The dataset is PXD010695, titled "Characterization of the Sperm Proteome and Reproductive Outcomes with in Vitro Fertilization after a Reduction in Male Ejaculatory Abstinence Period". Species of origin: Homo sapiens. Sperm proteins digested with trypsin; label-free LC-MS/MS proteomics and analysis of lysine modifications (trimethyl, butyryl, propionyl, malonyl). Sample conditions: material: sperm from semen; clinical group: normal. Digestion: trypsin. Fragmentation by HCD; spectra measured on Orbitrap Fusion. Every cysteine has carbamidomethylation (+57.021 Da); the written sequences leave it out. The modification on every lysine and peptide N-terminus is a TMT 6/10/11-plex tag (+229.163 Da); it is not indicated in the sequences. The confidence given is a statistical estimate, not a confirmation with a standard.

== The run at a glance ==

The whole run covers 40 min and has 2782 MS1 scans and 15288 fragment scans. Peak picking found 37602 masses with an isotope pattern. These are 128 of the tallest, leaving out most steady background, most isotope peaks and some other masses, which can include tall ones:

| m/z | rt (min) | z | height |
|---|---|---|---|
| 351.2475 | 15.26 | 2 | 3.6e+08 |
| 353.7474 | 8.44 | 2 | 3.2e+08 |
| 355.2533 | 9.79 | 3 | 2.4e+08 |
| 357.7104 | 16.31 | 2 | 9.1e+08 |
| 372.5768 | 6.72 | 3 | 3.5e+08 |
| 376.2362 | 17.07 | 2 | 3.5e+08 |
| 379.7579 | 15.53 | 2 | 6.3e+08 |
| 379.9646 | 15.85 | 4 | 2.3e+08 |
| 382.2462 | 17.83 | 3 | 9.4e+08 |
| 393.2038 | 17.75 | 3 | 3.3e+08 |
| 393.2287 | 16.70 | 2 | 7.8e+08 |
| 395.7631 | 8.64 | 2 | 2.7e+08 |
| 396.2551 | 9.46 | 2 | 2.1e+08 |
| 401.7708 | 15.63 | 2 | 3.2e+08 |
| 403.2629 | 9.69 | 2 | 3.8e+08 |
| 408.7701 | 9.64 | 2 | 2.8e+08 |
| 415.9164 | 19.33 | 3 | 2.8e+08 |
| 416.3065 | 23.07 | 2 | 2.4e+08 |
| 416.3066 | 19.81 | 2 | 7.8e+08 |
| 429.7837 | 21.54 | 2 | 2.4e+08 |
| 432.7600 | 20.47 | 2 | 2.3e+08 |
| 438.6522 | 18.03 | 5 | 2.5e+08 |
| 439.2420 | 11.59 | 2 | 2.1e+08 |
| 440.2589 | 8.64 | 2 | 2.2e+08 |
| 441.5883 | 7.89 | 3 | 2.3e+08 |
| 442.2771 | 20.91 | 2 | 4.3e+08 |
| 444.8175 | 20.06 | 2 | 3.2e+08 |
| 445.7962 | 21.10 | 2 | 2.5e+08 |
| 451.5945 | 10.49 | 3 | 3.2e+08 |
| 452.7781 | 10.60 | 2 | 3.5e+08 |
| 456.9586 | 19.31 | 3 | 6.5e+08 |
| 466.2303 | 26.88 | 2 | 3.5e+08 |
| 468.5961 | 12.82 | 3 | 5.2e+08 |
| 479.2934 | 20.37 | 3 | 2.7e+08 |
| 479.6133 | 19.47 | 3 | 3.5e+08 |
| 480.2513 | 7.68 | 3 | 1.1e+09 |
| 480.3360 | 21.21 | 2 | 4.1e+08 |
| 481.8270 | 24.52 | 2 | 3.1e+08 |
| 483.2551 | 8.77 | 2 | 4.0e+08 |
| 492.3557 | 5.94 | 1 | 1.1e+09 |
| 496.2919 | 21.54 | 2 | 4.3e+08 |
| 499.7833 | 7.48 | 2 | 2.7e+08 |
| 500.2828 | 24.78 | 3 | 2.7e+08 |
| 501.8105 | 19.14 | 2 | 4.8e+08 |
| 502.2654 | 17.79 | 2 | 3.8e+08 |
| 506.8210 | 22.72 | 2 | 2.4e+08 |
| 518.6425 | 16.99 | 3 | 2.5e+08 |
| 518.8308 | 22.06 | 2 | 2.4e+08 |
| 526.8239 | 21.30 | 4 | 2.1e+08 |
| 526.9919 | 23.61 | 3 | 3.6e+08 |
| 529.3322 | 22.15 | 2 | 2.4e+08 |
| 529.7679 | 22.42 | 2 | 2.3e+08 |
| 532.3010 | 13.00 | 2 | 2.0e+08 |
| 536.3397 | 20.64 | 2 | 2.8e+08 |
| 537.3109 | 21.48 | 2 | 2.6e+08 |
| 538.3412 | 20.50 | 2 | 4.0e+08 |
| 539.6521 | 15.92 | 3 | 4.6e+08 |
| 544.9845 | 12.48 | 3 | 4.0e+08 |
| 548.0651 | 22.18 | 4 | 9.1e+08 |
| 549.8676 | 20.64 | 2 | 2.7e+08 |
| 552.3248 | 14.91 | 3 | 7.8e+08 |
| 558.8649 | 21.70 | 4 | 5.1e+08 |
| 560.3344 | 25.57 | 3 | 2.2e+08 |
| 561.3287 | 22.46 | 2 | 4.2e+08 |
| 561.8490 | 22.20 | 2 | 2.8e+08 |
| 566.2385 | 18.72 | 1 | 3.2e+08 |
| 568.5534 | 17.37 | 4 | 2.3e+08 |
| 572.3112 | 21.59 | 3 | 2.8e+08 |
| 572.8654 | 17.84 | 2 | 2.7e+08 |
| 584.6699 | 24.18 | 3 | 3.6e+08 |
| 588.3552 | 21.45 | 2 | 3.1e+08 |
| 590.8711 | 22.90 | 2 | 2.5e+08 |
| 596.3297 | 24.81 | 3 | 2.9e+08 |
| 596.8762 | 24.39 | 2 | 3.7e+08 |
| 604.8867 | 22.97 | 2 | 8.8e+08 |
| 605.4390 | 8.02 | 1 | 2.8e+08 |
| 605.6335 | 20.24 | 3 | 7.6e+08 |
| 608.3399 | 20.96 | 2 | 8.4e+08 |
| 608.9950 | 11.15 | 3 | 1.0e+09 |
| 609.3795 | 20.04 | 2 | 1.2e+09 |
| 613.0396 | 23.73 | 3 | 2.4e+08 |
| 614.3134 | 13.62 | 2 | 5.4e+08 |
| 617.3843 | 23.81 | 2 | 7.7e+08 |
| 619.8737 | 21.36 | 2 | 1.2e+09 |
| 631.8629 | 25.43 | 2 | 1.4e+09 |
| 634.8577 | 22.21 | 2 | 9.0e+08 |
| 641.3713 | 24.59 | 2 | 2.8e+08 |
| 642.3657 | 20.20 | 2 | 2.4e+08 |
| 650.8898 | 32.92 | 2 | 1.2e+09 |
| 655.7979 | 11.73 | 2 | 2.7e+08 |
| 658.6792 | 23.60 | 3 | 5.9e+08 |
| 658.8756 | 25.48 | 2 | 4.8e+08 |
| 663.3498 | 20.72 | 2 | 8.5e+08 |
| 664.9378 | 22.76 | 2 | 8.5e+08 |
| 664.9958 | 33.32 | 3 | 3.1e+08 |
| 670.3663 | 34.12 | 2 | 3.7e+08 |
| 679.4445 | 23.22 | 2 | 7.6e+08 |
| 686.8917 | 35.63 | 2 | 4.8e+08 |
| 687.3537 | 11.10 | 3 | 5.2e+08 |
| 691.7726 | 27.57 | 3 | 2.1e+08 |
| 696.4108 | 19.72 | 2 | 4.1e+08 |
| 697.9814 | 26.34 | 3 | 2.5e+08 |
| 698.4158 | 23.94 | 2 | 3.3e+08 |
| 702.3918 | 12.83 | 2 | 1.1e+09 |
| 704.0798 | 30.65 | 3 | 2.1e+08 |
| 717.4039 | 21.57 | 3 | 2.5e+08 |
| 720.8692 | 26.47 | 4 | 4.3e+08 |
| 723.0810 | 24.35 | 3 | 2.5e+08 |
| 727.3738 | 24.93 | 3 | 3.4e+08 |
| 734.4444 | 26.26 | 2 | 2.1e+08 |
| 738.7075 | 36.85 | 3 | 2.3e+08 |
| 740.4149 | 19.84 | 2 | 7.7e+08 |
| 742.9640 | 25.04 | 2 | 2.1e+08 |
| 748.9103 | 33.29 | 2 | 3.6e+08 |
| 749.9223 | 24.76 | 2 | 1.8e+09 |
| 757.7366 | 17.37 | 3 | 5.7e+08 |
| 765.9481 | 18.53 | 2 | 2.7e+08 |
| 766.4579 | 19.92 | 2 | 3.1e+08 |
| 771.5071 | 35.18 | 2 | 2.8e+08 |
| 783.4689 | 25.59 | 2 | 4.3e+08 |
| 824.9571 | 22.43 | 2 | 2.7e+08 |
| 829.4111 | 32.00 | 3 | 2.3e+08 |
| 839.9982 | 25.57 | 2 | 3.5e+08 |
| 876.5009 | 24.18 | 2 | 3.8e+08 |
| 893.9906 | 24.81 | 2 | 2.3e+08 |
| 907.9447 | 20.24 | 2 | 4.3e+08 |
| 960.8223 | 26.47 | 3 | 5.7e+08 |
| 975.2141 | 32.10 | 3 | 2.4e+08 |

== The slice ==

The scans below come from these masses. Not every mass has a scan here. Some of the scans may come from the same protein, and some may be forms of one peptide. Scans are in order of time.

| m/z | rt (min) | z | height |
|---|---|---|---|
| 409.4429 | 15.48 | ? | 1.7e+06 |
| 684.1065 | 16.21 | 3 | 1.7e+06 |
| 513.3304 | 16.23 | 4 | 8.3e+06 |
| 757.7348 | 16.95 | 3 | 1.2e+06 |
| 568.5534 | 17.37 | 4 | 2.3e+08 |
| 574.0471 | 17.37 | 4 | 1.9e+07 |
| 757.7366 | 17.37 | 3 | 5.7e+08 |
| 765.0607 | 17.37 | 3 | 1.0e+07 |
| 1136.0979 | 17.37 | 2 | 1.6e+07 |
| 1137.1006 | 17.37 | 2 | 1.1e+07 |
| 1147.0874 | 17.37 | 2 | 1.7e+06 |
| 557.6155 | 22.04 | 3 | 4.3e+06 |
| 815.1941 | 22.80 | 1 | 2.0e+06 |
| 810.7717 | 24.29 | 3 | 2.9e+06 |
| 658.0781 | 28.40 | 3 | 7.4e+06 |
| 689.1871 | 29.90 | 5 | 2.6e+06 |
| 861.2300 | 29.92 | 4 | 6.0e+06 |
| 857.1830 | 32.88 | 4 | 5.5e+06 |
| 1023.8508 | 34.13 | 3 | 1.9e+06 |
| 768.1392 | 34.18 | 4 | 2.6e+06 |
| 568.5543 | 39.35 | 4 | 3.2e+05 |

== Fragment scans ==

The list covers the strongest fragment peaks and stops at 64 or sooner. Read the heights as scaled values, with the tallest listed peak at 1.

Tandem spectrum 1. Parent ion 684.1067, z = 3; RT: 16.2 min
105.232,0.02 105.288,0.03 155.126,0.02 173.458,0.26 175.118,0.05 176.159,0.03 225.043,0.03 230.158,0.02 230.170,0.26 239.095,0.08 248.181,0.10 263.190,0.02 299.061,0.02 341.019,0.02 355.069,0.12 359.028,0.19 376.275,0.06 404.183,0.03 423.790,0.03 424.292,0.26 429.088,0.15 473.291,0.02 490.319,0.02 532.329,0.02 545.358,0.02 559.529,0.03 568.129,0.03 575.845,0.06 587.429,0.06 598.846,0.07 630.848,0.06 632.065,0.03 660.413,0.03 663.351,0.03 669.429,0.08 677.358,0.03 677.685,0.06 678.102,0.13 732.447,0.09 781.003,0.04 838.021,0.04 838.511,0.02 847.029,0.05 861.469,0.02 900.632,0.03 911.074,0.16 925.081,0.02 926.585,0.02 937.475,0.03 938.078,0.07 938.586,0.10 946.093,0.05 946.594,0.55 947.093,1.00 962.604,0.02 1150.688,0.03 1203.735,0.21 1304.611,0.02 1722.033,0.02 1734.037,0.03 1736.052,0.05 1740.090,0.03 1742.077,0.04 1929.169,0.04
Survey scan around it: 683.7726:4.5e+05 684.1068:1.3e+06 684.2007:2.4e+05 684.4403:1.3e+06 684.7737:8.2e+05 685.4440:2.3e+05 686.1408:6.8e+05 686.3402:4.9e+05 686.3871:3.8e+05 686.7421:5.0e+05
Best hit: KVTLSTDKNK
Confidence: high, 99%
Protein: Isoleucine--tRNA ligase, cytoplasmic (IARS1, P41252)
Interpreted peaks: 230.170 -> whole tag, 376.275 -> y1, 424.292 -> y3^2, 473.291 -> y2-NH3, 490.319 -> y2, 532.329 -> y5^2, 575.845 -> y6^2, 587.429 -> b1, 678.102 -> precursor-H2O^3, 732.447 -> y9^2, 781.003 -> b8^2, 838.021 -> b9^2, 900.632 -> b4, 962.604 -> y4, 1150.688 -> y6, 1203.735 -> b7

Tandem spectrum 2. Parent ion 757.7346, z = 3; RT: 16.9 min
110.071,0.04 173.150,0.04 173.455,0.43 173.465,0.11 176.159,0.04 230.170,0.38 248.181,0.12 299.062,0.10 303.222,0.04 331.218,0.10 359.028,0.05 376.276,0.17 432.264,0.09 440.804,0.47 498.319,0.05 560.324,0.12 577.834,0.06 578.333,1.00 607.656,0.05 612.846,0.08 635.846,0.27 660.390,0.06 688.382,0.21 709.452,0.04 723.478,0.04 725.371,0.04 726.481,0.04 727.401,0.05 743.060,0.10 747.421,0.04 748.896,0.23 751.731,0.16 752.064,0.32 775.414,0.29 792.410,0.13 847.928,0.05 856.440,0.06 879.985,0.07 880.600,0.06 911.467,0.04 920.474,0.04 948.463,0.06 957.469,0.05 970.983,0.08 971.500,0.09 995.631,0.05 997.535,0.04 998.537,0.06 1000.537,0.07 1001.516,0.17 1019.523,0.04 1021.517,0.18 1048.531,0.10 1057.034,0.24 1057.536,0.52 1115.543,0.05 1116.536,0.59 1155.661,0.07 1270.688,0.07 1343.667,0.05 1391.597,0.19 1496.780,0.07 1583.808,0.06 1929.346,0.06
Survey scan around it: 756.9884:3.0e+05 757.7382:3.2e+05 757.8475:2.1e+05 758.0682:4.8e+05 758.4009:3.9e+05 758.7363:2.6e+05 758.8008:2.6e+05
Best hit: TTQQSPEDCDFKK
Confidence: high, 99%
Protein: Cathelicidin antimicrobial peptide (CAMP, P49913)
Interpreted peaks: 230.170 -> whole tag, 303.222 -> a1, 331.218 -> b1, 376.276 -> y1, 432.264 -> b2, 440.804 -> y3^2, 498.319 -> y4^2, 560.324 -> b3, 578.333 -> y5^2, 635.846 -> y6^2, 660.390 -> a4, 688.382 -> b4, 747.421 -> a5, 748.896 -> y8^2, 751.731 -> precursor-H2O^3, 752.064 -> precursor-NH3^3, 775.414 -> b5, 792.410 -> y9^2, 847.928 -> y10-NH3^2, 856.440 -> y10^2, 880.600 -> y3, 911.467 -> y11-H2O^2, 920.474 -> y11^2, 948.463 -> b12^2, 995.631 -> y4, 1001.516 -> b7, 1116.536 -> b8, 1155.661 -> y5, 1270.688 -> y6, 1391.597 -> b10, 1496.780 -> y8, 1583.808 -> y9

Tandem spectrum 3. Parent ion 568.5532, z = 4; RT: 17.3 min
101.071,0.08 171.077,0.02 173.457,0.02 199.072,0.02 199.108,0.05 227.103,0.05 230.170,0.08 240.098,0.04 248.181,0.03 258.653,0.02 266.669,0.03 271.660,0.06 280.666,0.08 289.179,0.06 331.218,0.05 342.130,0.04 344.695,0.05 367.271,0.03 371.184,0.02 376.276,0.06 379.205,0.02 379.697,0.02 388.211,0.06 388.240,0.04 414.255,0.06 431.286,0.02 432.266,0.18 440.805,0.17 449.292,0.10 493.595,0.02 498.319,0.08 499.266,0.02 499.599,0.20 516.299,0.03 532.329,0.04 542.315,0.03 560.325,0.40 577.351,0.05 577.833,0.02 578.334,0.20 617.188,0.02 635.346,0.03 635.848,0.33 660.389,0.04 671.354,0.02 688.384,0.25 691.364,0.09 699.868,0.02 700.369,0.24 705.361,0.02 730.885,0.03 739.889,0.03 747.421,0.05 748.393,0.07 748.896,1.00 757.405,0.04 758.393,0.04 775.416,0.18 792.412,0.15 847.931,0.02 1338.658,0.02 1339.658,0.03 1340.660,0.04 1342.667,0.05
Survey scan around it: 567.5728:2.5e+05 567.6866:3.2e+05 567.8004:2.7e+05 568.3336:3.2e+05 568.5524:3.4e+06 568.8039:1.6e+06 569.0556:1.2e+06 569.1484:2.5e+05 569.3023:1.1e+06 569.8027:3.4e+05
Same neutral mass as scan 2, in a different charge state and at about the same time. Recurring here: scan 2's b5, y1, y3^2, y4^2, y5^2, y6^2, y8^2 and y9^2.
Best hit: TTQQSPEDCDFKK
Confidence: high, 99%
Protein: Cathelicidin antimicrobial peptide (CAMP, P49913)
Interpreted peaks: 101.071 -> imm Q, 199.108 -> internal-PE-CO, 227.103 -> internal-PE, 230.170 -> whole tag, 331.218 -> b1, 342.130 -> internal-PED, 367.271 -> y2^2, 376.276 -> y1, 414.255 -> b2-H2O, 432.266 -> b2, 440.805 -> y3^2, 498.319 -> y4^2, 499.599 -> y8^3, 532.329 -> a3, 542.315 -> b3-H2O, 560.325 -> b3, 578.334 -> y5^2, 617.188 -> internal-PEDCD, 635.848 -> y6^2, 660.389 -> a4, 671.354 -> b4-NH3, 688.384 -> b4, 691.364 -> y7-H2O^2, 700.369 -> y7^2, 739.889 -> y8-H2O^2, 747.421 -> a5, 748.896 -> y8^2, 757.405 -> b5-H2O, 758.393 -> b5-NH3, 775.416 -> b5, 792.412 -> y9^2, 847.931 -> y10-NH3^2

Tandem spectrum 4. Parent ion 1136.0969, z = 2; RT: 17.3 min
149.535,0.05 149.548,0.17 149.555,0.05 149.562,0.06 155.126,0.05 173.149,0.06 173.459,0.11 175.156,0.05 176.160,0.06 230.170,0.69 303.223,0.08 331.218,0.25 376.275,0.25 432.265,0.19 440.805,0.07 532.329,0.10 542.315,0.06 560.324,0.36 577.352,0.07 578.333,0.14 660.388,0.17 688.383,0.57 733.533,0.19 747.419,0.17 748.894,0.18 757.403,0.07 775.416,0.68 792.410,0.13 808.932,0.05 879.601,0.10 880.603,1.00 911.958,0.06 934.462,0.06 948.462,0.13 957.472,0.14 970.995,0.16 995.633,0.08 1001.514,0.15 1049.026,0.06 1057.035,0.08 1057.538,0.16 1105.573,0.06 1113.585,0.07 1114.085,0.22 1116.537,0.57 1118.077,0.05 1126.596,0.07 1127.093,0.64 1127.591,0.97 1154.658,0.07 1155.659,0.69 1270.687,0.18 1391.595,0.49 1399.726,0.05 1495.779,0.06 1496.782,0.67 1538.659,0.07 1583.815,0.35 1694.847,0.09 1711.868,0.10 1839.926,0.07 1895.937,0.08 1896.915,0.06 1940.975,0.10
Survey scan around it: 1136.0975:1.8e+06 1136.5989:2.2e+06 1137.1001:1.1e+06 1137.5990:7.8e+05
Same neutral mass as scan 2, at another charge and at about the same time. The peaks in common include scan 2's y3, y4, y5, y6, y8, y8^2, y9 and y9^2.
Best hit: TTQQSPEDCDFKK
Confidence: high, 99%
Protein: Cathelicidin antimicrobial peptide (CAMP, P49913)
Interpreted peaks: 230.170 -> whole tag, 303.223 -> a1, 331.218 -> b1, 376.275 -> y1, 432.265 -> b2, 532.329 -> a3, 542.315 -> b3-H2O, 560.324 -> b3, 660.388 -> a4, 688.383 -> b4, 733.533 -> y2, 747.419 -> a5, 748.894 -> y8^2, 757.403 -> b5-H2O, 775.416 -> b5, 792.410 -> y9^2, 880.603 -> y3, 911.958 -> y11-NH3^2, 948.462 -> b12^2, 970.995 -> y12^2, 995.633 -> y4, 1001.514 -> b7, 1116.537 -> b8, 1127.093 -> precursor-H2O^2, 1127.591 -> precursor-NH3^2, 1155.659 -> y5, 1270.687 -> y6, 1391.595 -> b10, 1399.726 -> y7, 1496.782 -> y8, 1538.659 -> b11, 1583.815 -> y9, 1694.847 -> y10-NH3, 1711.868 -> y10, 1839.926 -> y11, 1895.937 -> b12, 1940.975 -> y12

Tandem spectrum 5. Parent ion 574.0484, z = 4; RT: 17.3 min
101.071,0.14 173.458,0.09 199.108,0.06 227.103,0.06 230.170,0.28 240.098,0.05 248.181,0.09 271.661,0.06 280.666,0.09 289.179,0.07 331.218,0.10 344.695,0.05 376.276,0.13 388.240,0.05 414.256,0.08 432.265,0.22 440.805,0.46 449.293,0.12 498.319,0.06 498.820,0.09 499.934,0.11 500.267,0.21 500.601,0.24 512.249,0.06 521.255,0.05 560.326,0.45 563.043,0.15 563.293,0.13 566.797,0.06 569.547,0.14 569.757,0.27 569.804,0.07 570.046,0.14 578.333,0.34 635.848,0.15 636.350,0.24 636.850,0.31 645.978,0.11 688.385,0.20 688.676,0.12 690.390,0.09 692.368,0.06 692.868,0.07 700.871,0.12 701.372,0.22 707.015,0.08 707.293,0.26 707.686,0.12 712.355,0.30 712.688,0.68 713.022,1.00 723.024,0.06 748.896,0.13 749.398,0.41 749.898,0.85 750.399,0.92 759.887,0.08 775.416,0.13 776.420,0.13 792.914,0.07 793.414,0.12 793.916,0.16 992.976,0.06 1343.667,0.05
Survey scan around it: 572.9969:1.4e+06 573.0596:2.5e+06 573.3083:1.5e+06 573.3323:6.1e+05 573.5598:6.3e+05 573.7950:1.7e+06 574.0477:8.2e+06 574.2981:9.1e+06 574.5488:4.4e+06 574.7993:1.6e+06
Compared with scan 3, the neutral mass is about 21.98 Da heavier. Recurring here: scan 3's b3, b4, b5, y1, y3^2, y4^2, y5^2 and y6^2. Moved by the same mass, divided by the ion's charge: that scan's y8^2 to 759.887.
Best hit: TTQQSPEDCDFKK and a sodium ion in place of a proton (+21.982 Da), position not fixed by the fragments
Confidence: fairly high, 90%
Protein: Cathelicidin antimicrobial peptide (CAMP, P49913)
Interpreted peaks: 101.071 -> imm Q, 230.170 -> whole tag, 331.218 -> b1, 376.276 -> y1, 414.256 -> b2-H2O, 432.265 -> b2, 440.805 -> y3^2, 498.319 -> y4^2, 560.326 -> b3, 569.547 -> precursor-H2O^4, 578.333 -> y5^2, 635.848 -> y6^2, 636.350 -> y6^2 13C, 636.850 -> y6^2 13C2, 688.385 -> b4, 759.887 -> y8^2, 775.416 -> b5, 776.420 -> b5 13C

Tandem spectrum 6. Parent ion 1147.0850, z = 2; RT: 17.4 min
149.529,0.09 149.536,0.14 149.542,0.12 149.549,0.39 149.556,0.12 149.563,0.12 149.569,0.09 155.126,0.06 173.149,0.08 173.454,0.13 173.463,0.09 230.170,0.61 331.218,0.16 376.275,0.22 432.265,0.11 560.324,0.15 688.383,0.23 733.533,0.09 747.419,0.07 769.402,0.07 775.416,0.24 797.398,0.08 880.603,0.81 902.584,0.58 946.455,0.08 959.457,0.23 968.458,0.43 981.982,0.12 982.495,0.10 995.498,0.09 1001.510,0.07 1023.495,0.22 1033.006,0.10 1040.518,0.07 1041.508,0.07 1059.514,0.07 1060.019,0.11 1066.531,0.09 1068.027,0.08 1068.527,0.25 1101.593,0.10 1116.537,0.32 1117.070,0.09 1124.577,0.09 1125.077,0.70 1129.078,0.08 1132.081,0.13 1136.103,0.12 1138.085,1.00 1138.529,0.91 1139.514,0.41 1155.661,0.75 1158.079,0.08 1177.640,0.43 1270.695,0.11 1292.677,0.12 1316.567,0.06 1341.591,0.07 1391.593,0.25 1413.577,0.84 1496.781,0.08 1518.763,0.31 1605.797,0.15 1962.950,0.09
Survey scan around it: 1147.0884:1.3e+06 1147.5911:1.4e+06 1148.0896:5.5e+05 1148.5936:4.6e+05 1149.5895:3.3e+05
The same neutral mass as scan 5, in a different charge state and at about the same time. Shared peaks include that scan's b1, b2, b3, b4, b5 and y1.
Best hit: TTQQSPEDCDFKK and a sodium ion in place of a proton (+21.982 Da), position not fixed by the fragments
Confidence: fairly high, 90%
Protein: Cathelicidin antimicrobial peptide (CAMP, P49913)
Interpreted peaks: 230.170 -> whole tag, 331.218 -> b1, 376.275 -> y1, 432.265 -> b2, 560.324 -> b3, 688.383 -> b4, 733.533 -> y2, 747.419 -> a5, 775.416 -> b5, 880.603 -> y3, 959.457 -> b12^2, 981.982 -> y12^2, 995.498 -> a7, 1023.495 -> b7, 1138.085 -> precursor-H2O^2, 1138.529 -> b8, 1155.661 -> y5, 1270.695 -> y6, 1413.577 -> b10, 1518.763 -> y8, 1605.797 -> y9, 1962.950 -> y12

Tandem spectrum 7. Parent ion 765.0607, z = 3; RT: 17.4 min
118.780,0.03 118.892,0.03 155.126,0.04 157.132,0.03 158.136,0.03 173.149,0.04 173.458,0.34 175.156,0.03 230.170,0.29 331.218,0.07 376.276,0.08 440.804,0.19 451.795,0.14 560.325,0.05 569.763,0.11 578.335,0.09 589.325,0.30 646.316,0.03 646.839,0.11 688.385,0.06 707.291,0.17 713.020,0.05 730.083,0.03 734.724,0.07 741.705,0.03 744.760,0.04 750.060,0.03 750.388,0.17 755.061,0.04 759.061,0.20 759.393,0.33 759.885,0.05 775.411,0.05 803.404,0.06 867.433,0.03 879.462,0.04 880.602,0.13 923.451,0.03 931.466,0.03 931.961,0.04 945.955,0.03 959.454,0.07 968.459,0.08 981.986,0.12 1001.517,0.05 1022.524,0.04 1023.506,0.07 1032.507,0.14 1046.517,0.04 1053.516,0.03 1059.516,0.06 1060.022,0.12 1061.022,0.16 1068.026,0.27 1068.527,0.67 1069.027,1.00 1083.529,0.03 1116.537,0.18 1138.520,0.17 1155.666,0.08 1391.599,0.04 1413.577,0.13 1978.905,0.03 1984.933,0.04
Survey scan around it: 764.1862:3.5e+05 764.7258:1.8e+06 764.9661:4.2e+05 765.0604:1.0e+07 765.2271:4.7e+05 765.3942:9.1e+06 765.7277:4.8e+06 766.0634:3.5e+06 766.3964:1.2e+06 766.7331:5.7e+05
Same neutral mass as scan 5, in a different charge state and at about the same time. A modification may sit on another residue here, which would move the fragments between the two sites. Recurring here: that scan's b1, b3, b4, b5, y1, y3^2, y5^2 and y8^2.
Best hit: TTQQSPEDCDFKK and a sodium ion in place of a proton (+21.982 Da), position not fixed by the fragments
Confidence: fairly high, 90%
Protein: Cathelicidin antimicrobial peptide (CAMP, P49913)
Interpreted peaks: 230.170 -> whole tag, 331.218 -> b1, 376.276 -> y1, 440.804 -> y3^2, 560.325 -> b3, 578.335 -> y5^2, 646.839 -> y6^2, 688.385 -> b4, 759.061 -> precursor-H2O^3, 759.393 -> precursor-NH3^3, 759.885 -> y8^2, 775.411 -> b5, 803.404 -> y9^2, 867.433 -> y10^2, 880.602 -> y3, 931.466 -> y11^2, 931.961 -> y11^2 13C, 959.454 -> b12^2, 981.986 -> y12^2, 1001.517 -> b7, 1138.520 -> b8, 1155.666 -> y5, 1413.577 -> b10

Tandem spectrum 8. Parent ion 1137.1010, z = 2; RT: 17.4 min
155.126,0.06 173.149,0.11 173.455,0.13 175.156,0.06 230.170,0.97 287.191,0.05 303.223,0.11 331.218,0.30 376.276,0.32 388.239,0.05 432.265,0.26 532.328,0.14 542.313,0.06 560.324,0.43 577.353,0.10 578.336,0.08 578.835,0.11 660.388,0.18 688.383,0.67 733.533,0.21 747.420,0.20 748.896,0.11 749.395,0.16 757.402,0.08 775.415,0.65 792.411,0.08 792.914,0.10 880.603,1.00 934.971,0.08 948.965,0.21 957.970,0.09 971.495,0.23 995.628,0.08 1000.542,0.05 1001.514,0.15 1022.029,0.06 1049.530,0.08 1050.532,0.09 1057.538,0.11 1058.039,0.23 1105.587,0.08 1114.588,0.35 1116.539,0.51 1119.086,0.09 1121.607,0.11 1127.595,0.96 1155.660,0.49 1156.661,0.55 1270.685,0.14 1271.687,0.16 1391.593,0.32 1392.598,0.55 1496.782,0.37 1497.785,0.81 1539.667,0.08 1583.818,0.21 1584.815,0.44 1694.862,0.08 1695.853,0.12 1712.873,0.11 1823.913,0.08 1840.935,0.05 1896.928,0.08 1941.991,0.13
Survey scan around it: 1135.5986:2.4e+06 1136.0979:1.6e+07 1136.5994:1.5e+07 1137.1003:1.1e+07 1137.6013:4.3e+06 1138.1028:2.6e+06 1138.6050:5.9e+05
Best hit: TTQQSPEDCDFKK selected as M+2
Confidence: high, 99%
Protein: Cathelicidin antimicrobial peptide (CAMP, P49913)
Interpreted peaks: 230.170 -> whole tag, 303.223 -> a1, 331.218 -> b1, 376.276 -> y1, 432.265 -> b2, 532.328 -> a3, 542.313 -> b3-H2O, 560.324 -> b3, 660.388 -> a4, 688.383 -> b4, 733.533 -> y2, 747.420 -> a5, 748.896 -> y8^2, 749.395 -> y8^2 13C, 757.402 -> b5-H2O, 775.415 -> b5, 792.411 -> y9^2, 792.914 -> y9^2 13C, 880.603 -> y3, 995.628 -> y4, 1001.514 -> b7, 1116.539 -> b8, 1127.595 -> precursor-NH3^2, 1155.660 -> y5, 1156.661 -> y5 13C, 1270.685 -> y6, 1271.687 -> y6 13C, 1391.593 -> b10, 1392.598 -> b10 13C, 1496.782 -> y8, 1497.785 -> y8 13C, 1583.818 -> y9, 1584.815 -> y9 13C

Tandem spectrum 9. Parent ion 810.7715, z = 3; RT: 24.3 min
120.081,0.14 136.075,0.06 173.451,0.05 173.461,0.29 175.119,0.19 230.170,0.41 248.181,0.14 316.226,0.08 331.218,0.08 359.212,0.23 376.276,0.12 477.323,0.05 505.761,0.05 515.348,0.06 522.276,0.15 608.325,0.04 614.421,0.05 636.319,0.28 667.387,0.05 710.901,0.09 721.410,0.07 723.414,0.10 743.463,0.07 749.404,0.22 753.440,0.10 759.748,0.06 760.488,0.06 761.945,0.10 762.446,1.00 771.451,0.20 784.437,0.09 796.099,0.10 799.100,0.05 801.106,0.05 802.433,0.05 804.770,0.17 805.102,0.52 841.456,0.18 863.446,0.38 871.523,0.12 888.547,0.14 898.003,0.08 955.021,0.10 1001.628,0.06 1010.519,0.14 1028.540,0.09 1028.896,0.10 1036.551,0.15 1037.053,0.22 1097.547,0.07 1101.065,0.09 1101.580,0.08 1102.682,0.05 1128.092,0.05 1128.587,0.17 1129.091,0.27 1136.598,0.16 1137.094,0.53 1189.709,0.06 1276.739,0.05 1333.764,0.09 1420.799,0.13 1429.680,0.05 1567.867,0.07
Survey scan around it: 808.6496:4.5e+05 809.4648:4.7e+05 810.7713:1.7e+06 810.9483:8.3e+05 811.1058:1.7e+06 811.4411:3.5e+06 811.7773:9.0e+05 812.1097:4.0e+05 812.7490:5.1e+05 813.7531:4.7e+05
Best hit: EYNLNFSGSSTIQEVKR
Confidence: high, 99%
Protein: FAS-associated factor 1 (FAF1, Q9UNN5)
Interpreted peaks: 120.081 -> imm F, 136.075 -> imm Y, 175.119 -> y1, 230.170 -> whole tag, 316.226 -> y3^2, 331.218 -> a1, 359.212 -> b1, 515.348 -> y2-NH3, 522.276 -> b2, 608.325 -> a3, 614.421 -> y3-NH3, 636.319 -> b3, 667.387 -> y10^2, 710.901 -> y11^2, 721.410 -> a4, 743.463 -> y4-NH3, 749.404 -> b4, 760.488 -> y4, 784.437 -> y12^2, 804.770 -> precursor-H2O^3, 805.102 -> precursor-NH3^3, 841.456 -> y13^2, 863.446 -> b5, 871.523 -> y5-NH3, 888.547 -> y5, 898.003 -> y14^2, 955.021 -> y15^2, 1001.628 -> y6, 1010.519 -> b6, 1036.551 -> y16^2, 1037.053 -> y16^2 13C, 1097.547 -> b7, 1102.682 -> y7, 1189.709 -> y8, 1276.739 -> y9, 1333.764 -> y10, 1420.799 -> y11, 1429.680 -> b11, 1567.867 -> y12

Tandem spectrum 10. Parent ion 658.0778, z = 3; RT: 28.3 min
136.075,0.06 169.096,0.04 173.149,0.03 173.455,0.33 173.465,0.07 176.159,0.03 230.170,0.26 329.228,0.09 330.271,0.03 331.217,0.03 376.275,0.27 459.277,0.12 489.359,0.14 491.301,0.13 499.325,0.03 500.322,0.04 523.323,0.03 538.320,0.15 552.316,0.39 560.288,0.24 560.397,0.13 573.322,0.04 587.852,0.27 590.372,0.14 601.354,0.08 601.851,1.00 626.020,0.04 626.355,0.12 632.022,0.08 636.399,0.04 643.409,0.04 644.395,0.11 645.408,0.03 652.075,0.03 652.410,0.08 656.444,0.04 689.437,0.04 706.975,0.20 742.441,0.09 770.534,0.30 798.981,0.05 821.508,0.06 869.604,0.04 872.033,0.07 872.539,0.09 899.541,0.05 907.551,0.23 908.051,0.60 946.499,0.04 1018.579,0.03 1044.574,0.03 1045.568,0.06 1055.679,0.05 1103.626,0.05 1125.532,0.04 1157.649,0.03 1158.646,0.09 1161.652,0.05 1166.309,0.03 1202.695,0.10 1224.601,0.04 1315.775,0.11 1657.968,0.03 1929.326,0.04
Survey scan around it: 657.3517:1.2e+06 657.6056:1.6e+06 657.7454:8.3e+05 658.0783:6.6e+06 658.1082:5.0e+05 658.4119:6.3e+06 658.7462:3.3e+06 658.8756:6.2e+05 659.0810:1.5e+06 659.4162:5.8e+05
Best hit: TNDKWVIPALK
Confidence: high, 99%
Protein: Ubiquitin carboxyl-terminal hydrolase 9X (USP9X, Q93008) (or a close relative)
Interpreted peaks: 169.096 -> internal-PA, 230.170 -> whole tag, 329.228 -> y4^2, 331.217 -> b1, 376.275 -> y1, 459.277 -> b4^2, 489.359 -> y2, 552.316 -> b5^2, 560.288 -> b3, 560.397 -> y3, 601.851 -> b6^2, 643.409 -> internal-KWV, 652.075 -> precursor-H2O^3, 652.410 -> precursor-NH3^3, 706.975 -> y8^2, 742.441 -> b9^2, 770.534 -> y5, 798.981 -> b10^2, 821.508 -> y10^2, 869.604 -> y6, 899.541 -> b4-H2O, 1055.679 -> y7, 1103.626 -> b5, 1202.695 -> b6, 1315.775 -> b7

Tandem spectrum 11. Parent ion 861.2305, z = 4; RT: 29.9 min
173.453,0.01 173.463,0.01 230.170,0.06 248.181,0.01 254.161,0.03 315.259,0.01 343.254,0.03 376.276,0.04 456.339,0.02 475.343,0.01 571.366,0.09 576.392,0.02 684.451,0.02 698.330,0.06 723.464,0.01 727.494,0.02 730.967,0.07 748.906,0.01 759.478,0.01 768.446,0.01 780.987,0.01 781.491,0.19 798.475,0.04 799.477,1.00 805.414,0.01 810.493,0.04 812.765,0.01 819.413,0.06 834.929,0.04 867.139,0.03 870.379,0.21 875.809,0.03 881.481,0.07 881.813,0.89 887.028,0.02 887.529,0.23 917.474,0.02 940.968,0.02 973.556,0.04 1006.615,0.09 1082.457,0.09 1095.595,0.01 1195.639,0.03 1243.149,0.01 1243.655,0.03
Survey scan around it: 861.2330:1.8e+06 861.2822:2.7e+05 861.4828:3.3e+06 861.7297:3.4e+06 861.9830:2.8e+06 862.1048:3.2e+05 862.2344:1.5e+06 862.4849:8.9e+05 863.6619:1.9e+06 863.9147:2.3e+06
Best hit: LLDLDPRPTMDGDPDTPKPVSFTVK
Confidence: high, 99%
Protein: Cathelicidin antimicrobial peptide (CAMP, P49913)
Interpreted peaks: 230.170 -> whole tag, 254.161 -> internal-PR, 315.259 -> a1, 343.254 -> b1, 376.276 -> y1, 456.339 -> b2, 475.343 -> y2, 571.366 -> b3, 576.392 -> y3, 684.451 -> b4, 698.330 -> internal-PRPTMD, 723.464 -> y4, 730.967 -> y9^2, 748.906 -> b11^2, 768.446 -> internal-PDTPK, 781.491 -> y10^2, 799.477 -> b5, 810.493 -> y5, 812.765 -> b18^3, 834.929 -> b13^2, 881.813 -> y20^3, 887.529 -> y12^2, 940.968 -> b15^2, 973.556 -> y14^2, 1006.615 -> y7, 1195.639 -> y18^2

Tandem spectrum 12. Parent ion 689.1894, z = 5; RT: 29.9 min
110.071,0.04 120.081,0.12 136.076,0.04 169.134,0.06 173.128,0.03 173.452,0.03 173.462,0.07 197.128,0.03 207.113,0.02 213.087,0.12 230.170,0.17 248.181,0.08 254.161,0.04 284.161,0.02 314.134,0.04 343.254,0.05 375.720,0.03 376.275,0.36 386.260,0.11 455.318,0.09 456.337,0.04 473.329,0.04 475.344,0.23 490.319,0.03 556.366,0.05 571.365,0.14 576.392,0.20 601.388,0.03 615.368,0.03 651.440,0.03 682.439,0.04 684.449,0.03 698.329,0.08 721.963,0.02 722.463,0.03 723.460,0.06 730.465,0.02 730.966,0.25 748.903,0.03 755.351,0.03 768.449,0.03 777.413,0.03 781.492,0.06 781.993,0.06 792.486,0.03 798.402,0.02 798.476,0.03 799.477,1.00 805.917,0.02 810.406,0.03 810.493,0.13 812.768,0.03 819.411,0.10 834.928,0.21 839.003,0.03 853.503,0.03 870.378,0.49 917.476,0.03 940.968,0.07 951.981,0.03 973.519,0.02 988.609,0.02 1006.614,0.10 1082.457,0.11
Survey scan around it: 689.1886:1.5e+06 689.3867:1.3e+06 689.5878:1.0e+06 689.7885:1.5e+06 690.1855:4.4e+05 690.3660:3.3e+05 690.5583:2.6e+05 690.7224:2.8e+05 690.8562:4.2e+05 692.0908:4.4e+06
Same neutral mass as scan 11, at another charge and at about the same time. The peaks in common include that scan's y1, y2, y3, y4, y5, y7, y9^2 and y10^2.
Best hit: LLDLDPRPTMDGDPDTPKPVSFTVK
Confidence: fairly high, 90%
Protein: Cathelicidin antimicrobial peptide (CAMP, P49913)
Interpreted peaks: 120.081 -> imm F, 169.134 -> internal-PV-CO, 197.128 -> internal-PV, 213.087 -> internal-DP, 230.170 -> whole tag, 254.161 -> internal-PR, 284.161 -> internal-PVS, 314.134 -> internal-PDT, 343.254 -> b1, 376.275 -> y1, 455.318 -> internal-PK, 456.337 -> b2, 475.344 -> y2, 556.366 -> internal-TPK, 571.365 -> b3, 576.392 -> y3, 651.440 -> internal-PKPV, 682.439 -> y8^2, 684.449 -> b4, 698.329 -> internal-PRPTMD, 721.963 -> y9-H2O^2, 722.463 -> y9-H2O^2 13C, 723.460 -> y4, 730.966 -> y9^2, 748.903 -> b11^2, 768.449 -> internal-PDTPK, 777.413 -> b12^2, 781.492 -> y10^2, 781.993 -> y10^2 13C, 792.486 -> y5-H2O, 799.477 -> b5, 810.493 -> y5, 812.768 -> b18^3, 834.928 -> b13^2, 839.003 -> y11^2, 940.968 -> b15^2, 988.609 -> y7-H2O, 1006.614 -> y7

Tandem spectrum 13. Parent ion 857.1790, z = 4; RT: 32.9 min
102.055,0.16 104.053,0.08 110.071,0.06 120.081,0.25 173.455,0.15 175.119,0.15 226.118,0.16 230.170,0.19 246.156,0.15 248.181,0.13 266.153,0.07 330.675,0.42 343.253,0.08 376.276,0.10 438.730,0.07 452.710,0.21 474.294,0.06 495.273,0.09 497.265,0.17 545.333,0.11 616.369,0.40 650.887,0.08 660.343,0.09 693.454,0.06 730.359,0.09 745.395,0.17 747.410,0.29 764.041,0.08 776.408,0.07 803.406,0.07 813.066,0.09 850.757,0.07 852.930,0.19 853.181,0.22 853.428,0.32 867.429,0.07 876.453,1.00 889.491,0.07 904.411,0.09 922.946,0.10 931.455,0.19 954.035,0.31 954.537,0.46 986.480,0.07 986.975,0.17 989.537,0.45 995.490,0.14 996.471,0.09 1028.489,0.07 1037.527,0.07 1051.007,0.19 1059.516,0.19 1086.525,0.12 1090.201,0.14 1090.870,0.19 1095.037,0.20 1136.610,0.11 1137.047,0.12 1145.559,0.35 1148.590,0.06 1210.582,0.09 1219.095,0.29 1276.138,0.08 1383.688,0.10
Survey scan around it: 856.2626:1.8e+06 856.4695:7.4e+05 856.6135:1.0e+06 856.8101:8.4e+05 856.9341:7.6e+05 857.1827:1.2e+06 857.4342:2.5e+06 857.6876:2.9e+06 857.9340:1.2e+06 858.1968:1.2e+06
Best hit: LMAAMEIFTAQQQEDIKDEDEREAR
Confidence: high, 99%
Protein: FAS-associated factor 1 (FAF1, Q9UNN5)
Interpreted peaks: 102.055 -> imm E, 104.053 -> imm M, 120.081 -> imm F, 175.119 -> y1, 230.170 -> whole tag, 246.156 -> y2, 266.153 -> y4^2, 330.675 -> y5^2, 343.253 -> b1, 452.710 -> y7^2, 474.294 -> b2, 497.265 -> y10^3, 545.333 -> b3, 616.369 -> b4, 660.343 -> y5, 730.359 -> y16^3, 745.395 -> y10^2, 747.410 -> b5, 764.041 -> y17^3, 813.066 -> y18^3, 850.757 -> y19^3, 852.930 -> precursor-NH3^4, 853.181 -> precursor-NH3^4 13C, 853.428 -> precursor-NH3^4 13C2, 867.429 -> y12^2, 876.453 -> b6, 904.411 -> y7, 922.946 -> y13-NH3^2, 931.455 -> y13^2, 986.480 -> y14-H2O^2, 986.975 -> y14-NH3^2, 989.537 -> b7, 995.490 -> y14^2, 1028.489 -> y24^3, 1051.007 -> y15-NH3^2, 1059.516 -> y15^2, 1086.525 -> y16-NH3^2, 1095.037 -> y16^2, 1136.610 -> b8, 1137.047 -> y17-NH3^2, 1145.559 -> y17^2, 1210.582 -> y18-NH3^2, 1219.095 -> y18^2, 1383.688 -> b20^2

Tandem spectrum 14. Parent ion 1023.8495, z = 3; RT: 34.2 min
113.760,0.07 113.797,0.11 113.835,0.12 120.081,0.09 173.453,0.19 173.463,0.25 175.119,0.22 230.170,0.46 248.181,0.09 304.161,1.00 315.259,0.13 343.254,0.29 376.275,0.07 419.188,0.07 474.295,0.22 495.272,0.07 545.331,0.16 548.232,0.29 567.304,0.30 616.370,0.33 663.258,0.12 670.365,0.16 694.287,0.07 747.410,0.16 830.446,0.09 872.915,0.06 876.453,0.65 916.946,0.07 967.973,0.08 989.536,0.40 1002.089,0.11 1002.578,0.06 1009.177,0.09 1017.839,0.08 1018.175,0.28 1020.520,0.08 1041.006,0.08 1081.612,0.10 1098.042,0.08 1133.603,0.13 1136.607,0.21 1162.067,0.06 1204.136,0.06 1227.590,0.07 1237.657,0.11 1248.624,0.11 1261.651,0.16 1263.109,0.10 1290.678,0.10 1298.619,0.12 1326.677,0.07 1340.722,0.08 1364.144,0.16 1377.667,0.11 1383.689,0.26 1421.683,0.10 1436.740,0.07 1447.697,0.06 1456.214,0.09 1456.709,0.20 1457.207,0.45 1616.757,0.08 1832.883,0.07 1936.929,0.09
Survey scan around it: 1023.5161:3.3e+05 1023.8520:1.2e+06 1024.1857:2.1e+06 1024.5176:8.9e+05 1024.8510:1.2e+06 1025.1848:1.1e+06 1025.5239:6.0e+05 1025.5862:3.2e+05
Against scan 13, this peptide measures about 356.16 Da lighter. Recurring here: that scan's b3, b4, b5, b6, b7, b8, b20^2 and y1. Moved by the same mass, divided by the ion's charge: that scan's y10^2 to 567.304 (y7^2 here), y16^2 to 916.946 (y13^2 here), y18^2 to 1041.006 (y15^2 here).
Best hit: LMAAMEIFTAQQQEDIKDEDER
Confidence: high, 99%
Protein: FAS-associated factor 1 (FAF1, Q9UNN5)
Interpreted peaks: 120.081 -> imm F, 175.119 -> y1, 230.170 -> whole tag, 304.161 -> y2, 315.259 -> a1, 343.254 -> b1, 419.188 -> y3, 474.295 -> b2, 545.331 -> b3, 548.232 -> y4, 567.304 -> y7^2, 616.370 -> b4, 663.258 -> y5, 747.410 -> b5, 872.915 -> y12-NH3^2, 876.453 -> b6, 916.946 -> y13^2, 989.536 -> b7, 1017.839 -> precursor-H2O^3, 1018.175 -> precursor-NH3^3, 1020.520 -> y6, 1041.006 -> y15^2, 1133.603 -> y7, 1136.607 -> b8, 1162.067 -> y17^2, 1204.136 -> b17^2, 1227.590 -> y18^2, 1237.657 -> b9, 1248.624 -> y8, 1261.651 -> b18^2, 1263.109 -> y19^2, 1290.678 -> b10-H2O, 1298.619 -> y20^2, 1364.144 -> y21^2, 1377.667 -> y9, 1383.689 -> b20^2, 1436.740 -> b11, 1616.757 -> y11-NH3, 1832.883 -> y13, 1936.929 -> b15

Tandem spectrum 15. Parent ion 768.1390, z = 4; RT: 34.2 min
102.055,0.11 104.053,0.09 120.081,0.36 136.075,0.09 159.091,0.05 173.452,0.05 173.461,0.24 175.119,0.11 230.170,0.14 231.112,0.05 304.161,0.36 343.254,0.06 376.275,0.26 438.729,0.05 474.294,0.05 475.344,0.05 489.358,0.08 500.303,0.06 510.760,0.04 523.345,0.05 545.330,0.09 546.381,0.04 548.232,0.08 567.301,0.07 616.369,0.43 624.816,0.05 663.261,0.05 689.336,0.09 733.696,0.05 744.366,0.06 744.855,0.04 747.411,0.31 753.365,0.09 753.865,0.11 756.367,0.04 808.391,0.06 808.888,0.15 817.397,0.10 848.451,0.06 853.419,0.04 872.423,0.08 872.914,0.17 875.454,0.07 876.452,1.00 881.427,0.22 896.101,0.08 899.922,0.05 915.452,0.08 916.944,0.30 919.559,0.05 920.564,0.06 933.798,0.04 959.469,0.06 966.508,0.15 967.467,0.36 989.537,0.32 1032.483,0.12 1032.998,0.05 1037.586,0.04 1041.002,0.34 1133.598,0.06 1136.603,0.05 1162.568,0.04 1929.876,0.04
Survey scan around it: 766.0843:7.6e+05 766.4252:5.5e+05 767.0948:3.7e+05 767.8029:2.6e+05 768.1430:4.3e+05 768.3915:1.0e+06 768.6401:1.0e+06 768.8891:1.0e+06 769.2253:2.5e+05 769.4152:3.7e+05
The same neutral mass as scan 14, in a different charge state and at about the same time. The peaks in common include scan 14's y1, y2, y4, y5, y7, y7^2, y13^2 and y15^2.
Best hit: LMAAMEIFTAQQQEDIKDEDER
Confidence: high, 99%
Protein: FAS-associated factor 1 (FAF1, Q9UNN5)
Interpreted peaks: 102.055 -> imm E, 104.053 -> imm M, 120.081 -> imm F, 175.119 -> y1, 230.170 -> whole tag, 304.161 -> y2, 343.254 -> b1, 474.294 -> b2, 510.760 -> y6^2, 545.330 -> b3, 548.232 -> y4, 567.301 -> y7^2, 616.369 -> b4, 624.816 -> y8^2, 663.261 -> y5, 689.336 -> y9^2, 744.366 -> y10-H2O^2, 744.855 -> y10-NH3^2, 747.411 -> b5, 753.365 -> y10^2, 753.865 -> y10^2 13C, 808.391 -> y11-H2O^2, 808.888 -> y11-NH3^2, 817.397 -> y11^2, 848.451 -> a6, 872.423 -> y12-H2O^2, 872.914 -> y12-NH3^2, 876.452 -> b6, 881.427 -> y12^2, 916.944 -> y13^2, 967.467 -> y14^2, 989.537 -> b7, 1032.483 -> y15-NH3^2, 1041.002 -> y15^2, 1133.598 -> y7, 1136.603 -> b8

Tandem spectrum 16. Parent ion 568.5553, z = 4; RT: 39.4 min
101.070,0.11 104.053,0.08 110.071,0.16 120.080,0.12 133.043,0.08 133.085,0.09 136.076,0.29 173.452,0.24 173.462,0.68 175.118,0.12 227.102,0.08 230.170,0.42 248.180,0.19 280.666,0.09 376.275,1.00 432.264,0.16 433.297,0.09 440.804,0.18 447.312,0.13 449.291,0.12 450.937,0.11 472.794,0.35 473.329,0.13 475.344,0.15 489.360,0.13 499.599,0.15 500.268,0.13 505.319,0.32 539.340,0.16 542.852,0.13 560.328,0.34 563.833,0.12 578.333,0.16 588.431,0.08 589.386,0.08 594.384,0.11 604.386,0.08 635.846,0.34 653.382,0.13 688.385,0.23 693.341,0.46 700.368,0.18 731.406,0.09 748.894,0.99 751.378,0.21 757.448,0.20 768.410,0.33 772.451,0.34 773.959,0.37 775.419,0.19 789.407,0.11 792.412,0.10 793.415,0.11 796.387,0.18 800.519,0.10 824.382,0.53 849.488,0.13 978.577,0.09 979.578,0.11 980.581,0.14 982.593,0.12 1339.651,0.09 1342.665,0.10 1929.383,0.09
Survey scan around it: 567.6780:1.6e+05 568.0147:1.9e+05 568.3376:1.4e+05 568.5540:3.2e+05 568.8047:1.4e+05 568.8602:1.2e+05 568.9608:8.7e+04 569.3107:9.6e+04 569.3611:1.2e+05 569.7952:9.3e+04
Same precursor as scan 3, but 22 min later. The peaks in common include scan 3's y1, y3^2, y5^2, y6^2, y7^2, y8^2, y8^3 and y9^2.
Best hit: TTQQSPEDCDFKK
Confidence: high, 99%
Protein: Cathelicidin antimicrobial peptide (CAMP, P49913)
Interpreted peaks: 101.070 -> imm Q, 120.080 -> imm F, 133.043 -> imm C(cam), 230.170 -> whole tag, 376.275 -> y1, 432.264 -> b2, 440.804 -> y3^2, 499.599 -> y8^3, 560.328 -> b3, 578.333 -> y5^2, 635.846 -> y6^2, 688.385 -> b4, 700.368 -> y7^2, 748.894 -> y8^2, 775.419 -> b5, 792.412 -> y9^2

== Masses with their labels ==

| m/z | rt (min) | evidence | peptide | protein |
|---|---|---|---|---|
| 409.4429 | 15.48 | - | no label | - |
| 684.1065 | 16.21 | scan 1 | KVTLSTDKNK | IARS1 |
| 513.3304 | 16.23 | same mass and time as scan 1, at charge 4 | KVTLSTDKNK | IARS1 |
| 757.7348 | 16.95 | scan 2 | TTQQSPEDCDFKK | CAMP |
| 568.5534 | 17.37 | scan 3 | TTQQSPEDCDFKK | CAMP |
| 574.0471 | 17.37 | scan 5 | TTQQSPEDCDFKK and a sodium ion in place of a proton (+21.982 Da), position not fixed by the fragments | CAMP |
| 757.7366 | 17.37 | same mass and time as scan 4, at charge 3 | TTQQSPEDCDFKK | CAMP |
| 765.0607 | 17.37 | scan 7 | TTQQSPEDCDFKK + a sodium ion in place of a proton (+21.982 Da) (site open) | CAMP |
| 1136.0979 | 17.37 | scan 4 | TTQQSPEDCDFKK | CAMP |
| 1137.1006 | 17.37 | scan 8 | TTQQSPEDCDFKK selected as M+2 | CAMP |
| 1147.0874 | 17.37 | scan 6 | TTQQSPEDCDFKK and a sodium ion in place of a proton (+21.982 Da), position not fixed by the fragments | CAMP |
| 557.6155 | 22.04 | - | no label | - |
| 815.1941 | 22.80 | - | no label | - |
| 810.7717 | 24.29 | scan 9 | EYNLNFSGSSTIQEVKR | FAF1 |
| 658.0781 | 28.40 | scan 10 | TNDKWVIPALK | USP9X (or a close relative) |
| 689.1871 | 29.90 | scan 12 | LLDLDPRPTMDGDPDTPKPVSFTVK | CAMP |
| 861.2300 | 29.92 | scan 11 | LLDLDPRPTMDGDPDTPKPVSFTVK | CAMP |
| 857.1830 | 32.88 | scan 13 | LMAAMEIFTAQQQEDIKDEDEREAR | FAF1 |
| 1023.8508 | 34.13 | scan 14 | LMAAMEIFTAQQQEDIKDEDER | FAF1 |
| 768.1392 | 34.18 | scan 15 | LMAAMEIFTAQQQEDIKDEDER | FAF1 |
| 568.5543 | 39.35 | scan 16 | TTQQSPEDCDFKK | CAMP |

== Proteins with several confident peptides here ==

- Scans 2, 3, 4, 5, 6, 7, 8, 11, 12 and 16: 2 peptides of Cathelicidin antimicrobial peptide (CAMP, P49913). These scans cover residues 58-82 and 89-101 of its 170 residues.
- Scans 9, 13, 14 and 15: 3 peptides of FAS-associated factor 1 (FAF1, Q9UNN5). These scans cover residues 206-222 and 480-504 of its 650 residues.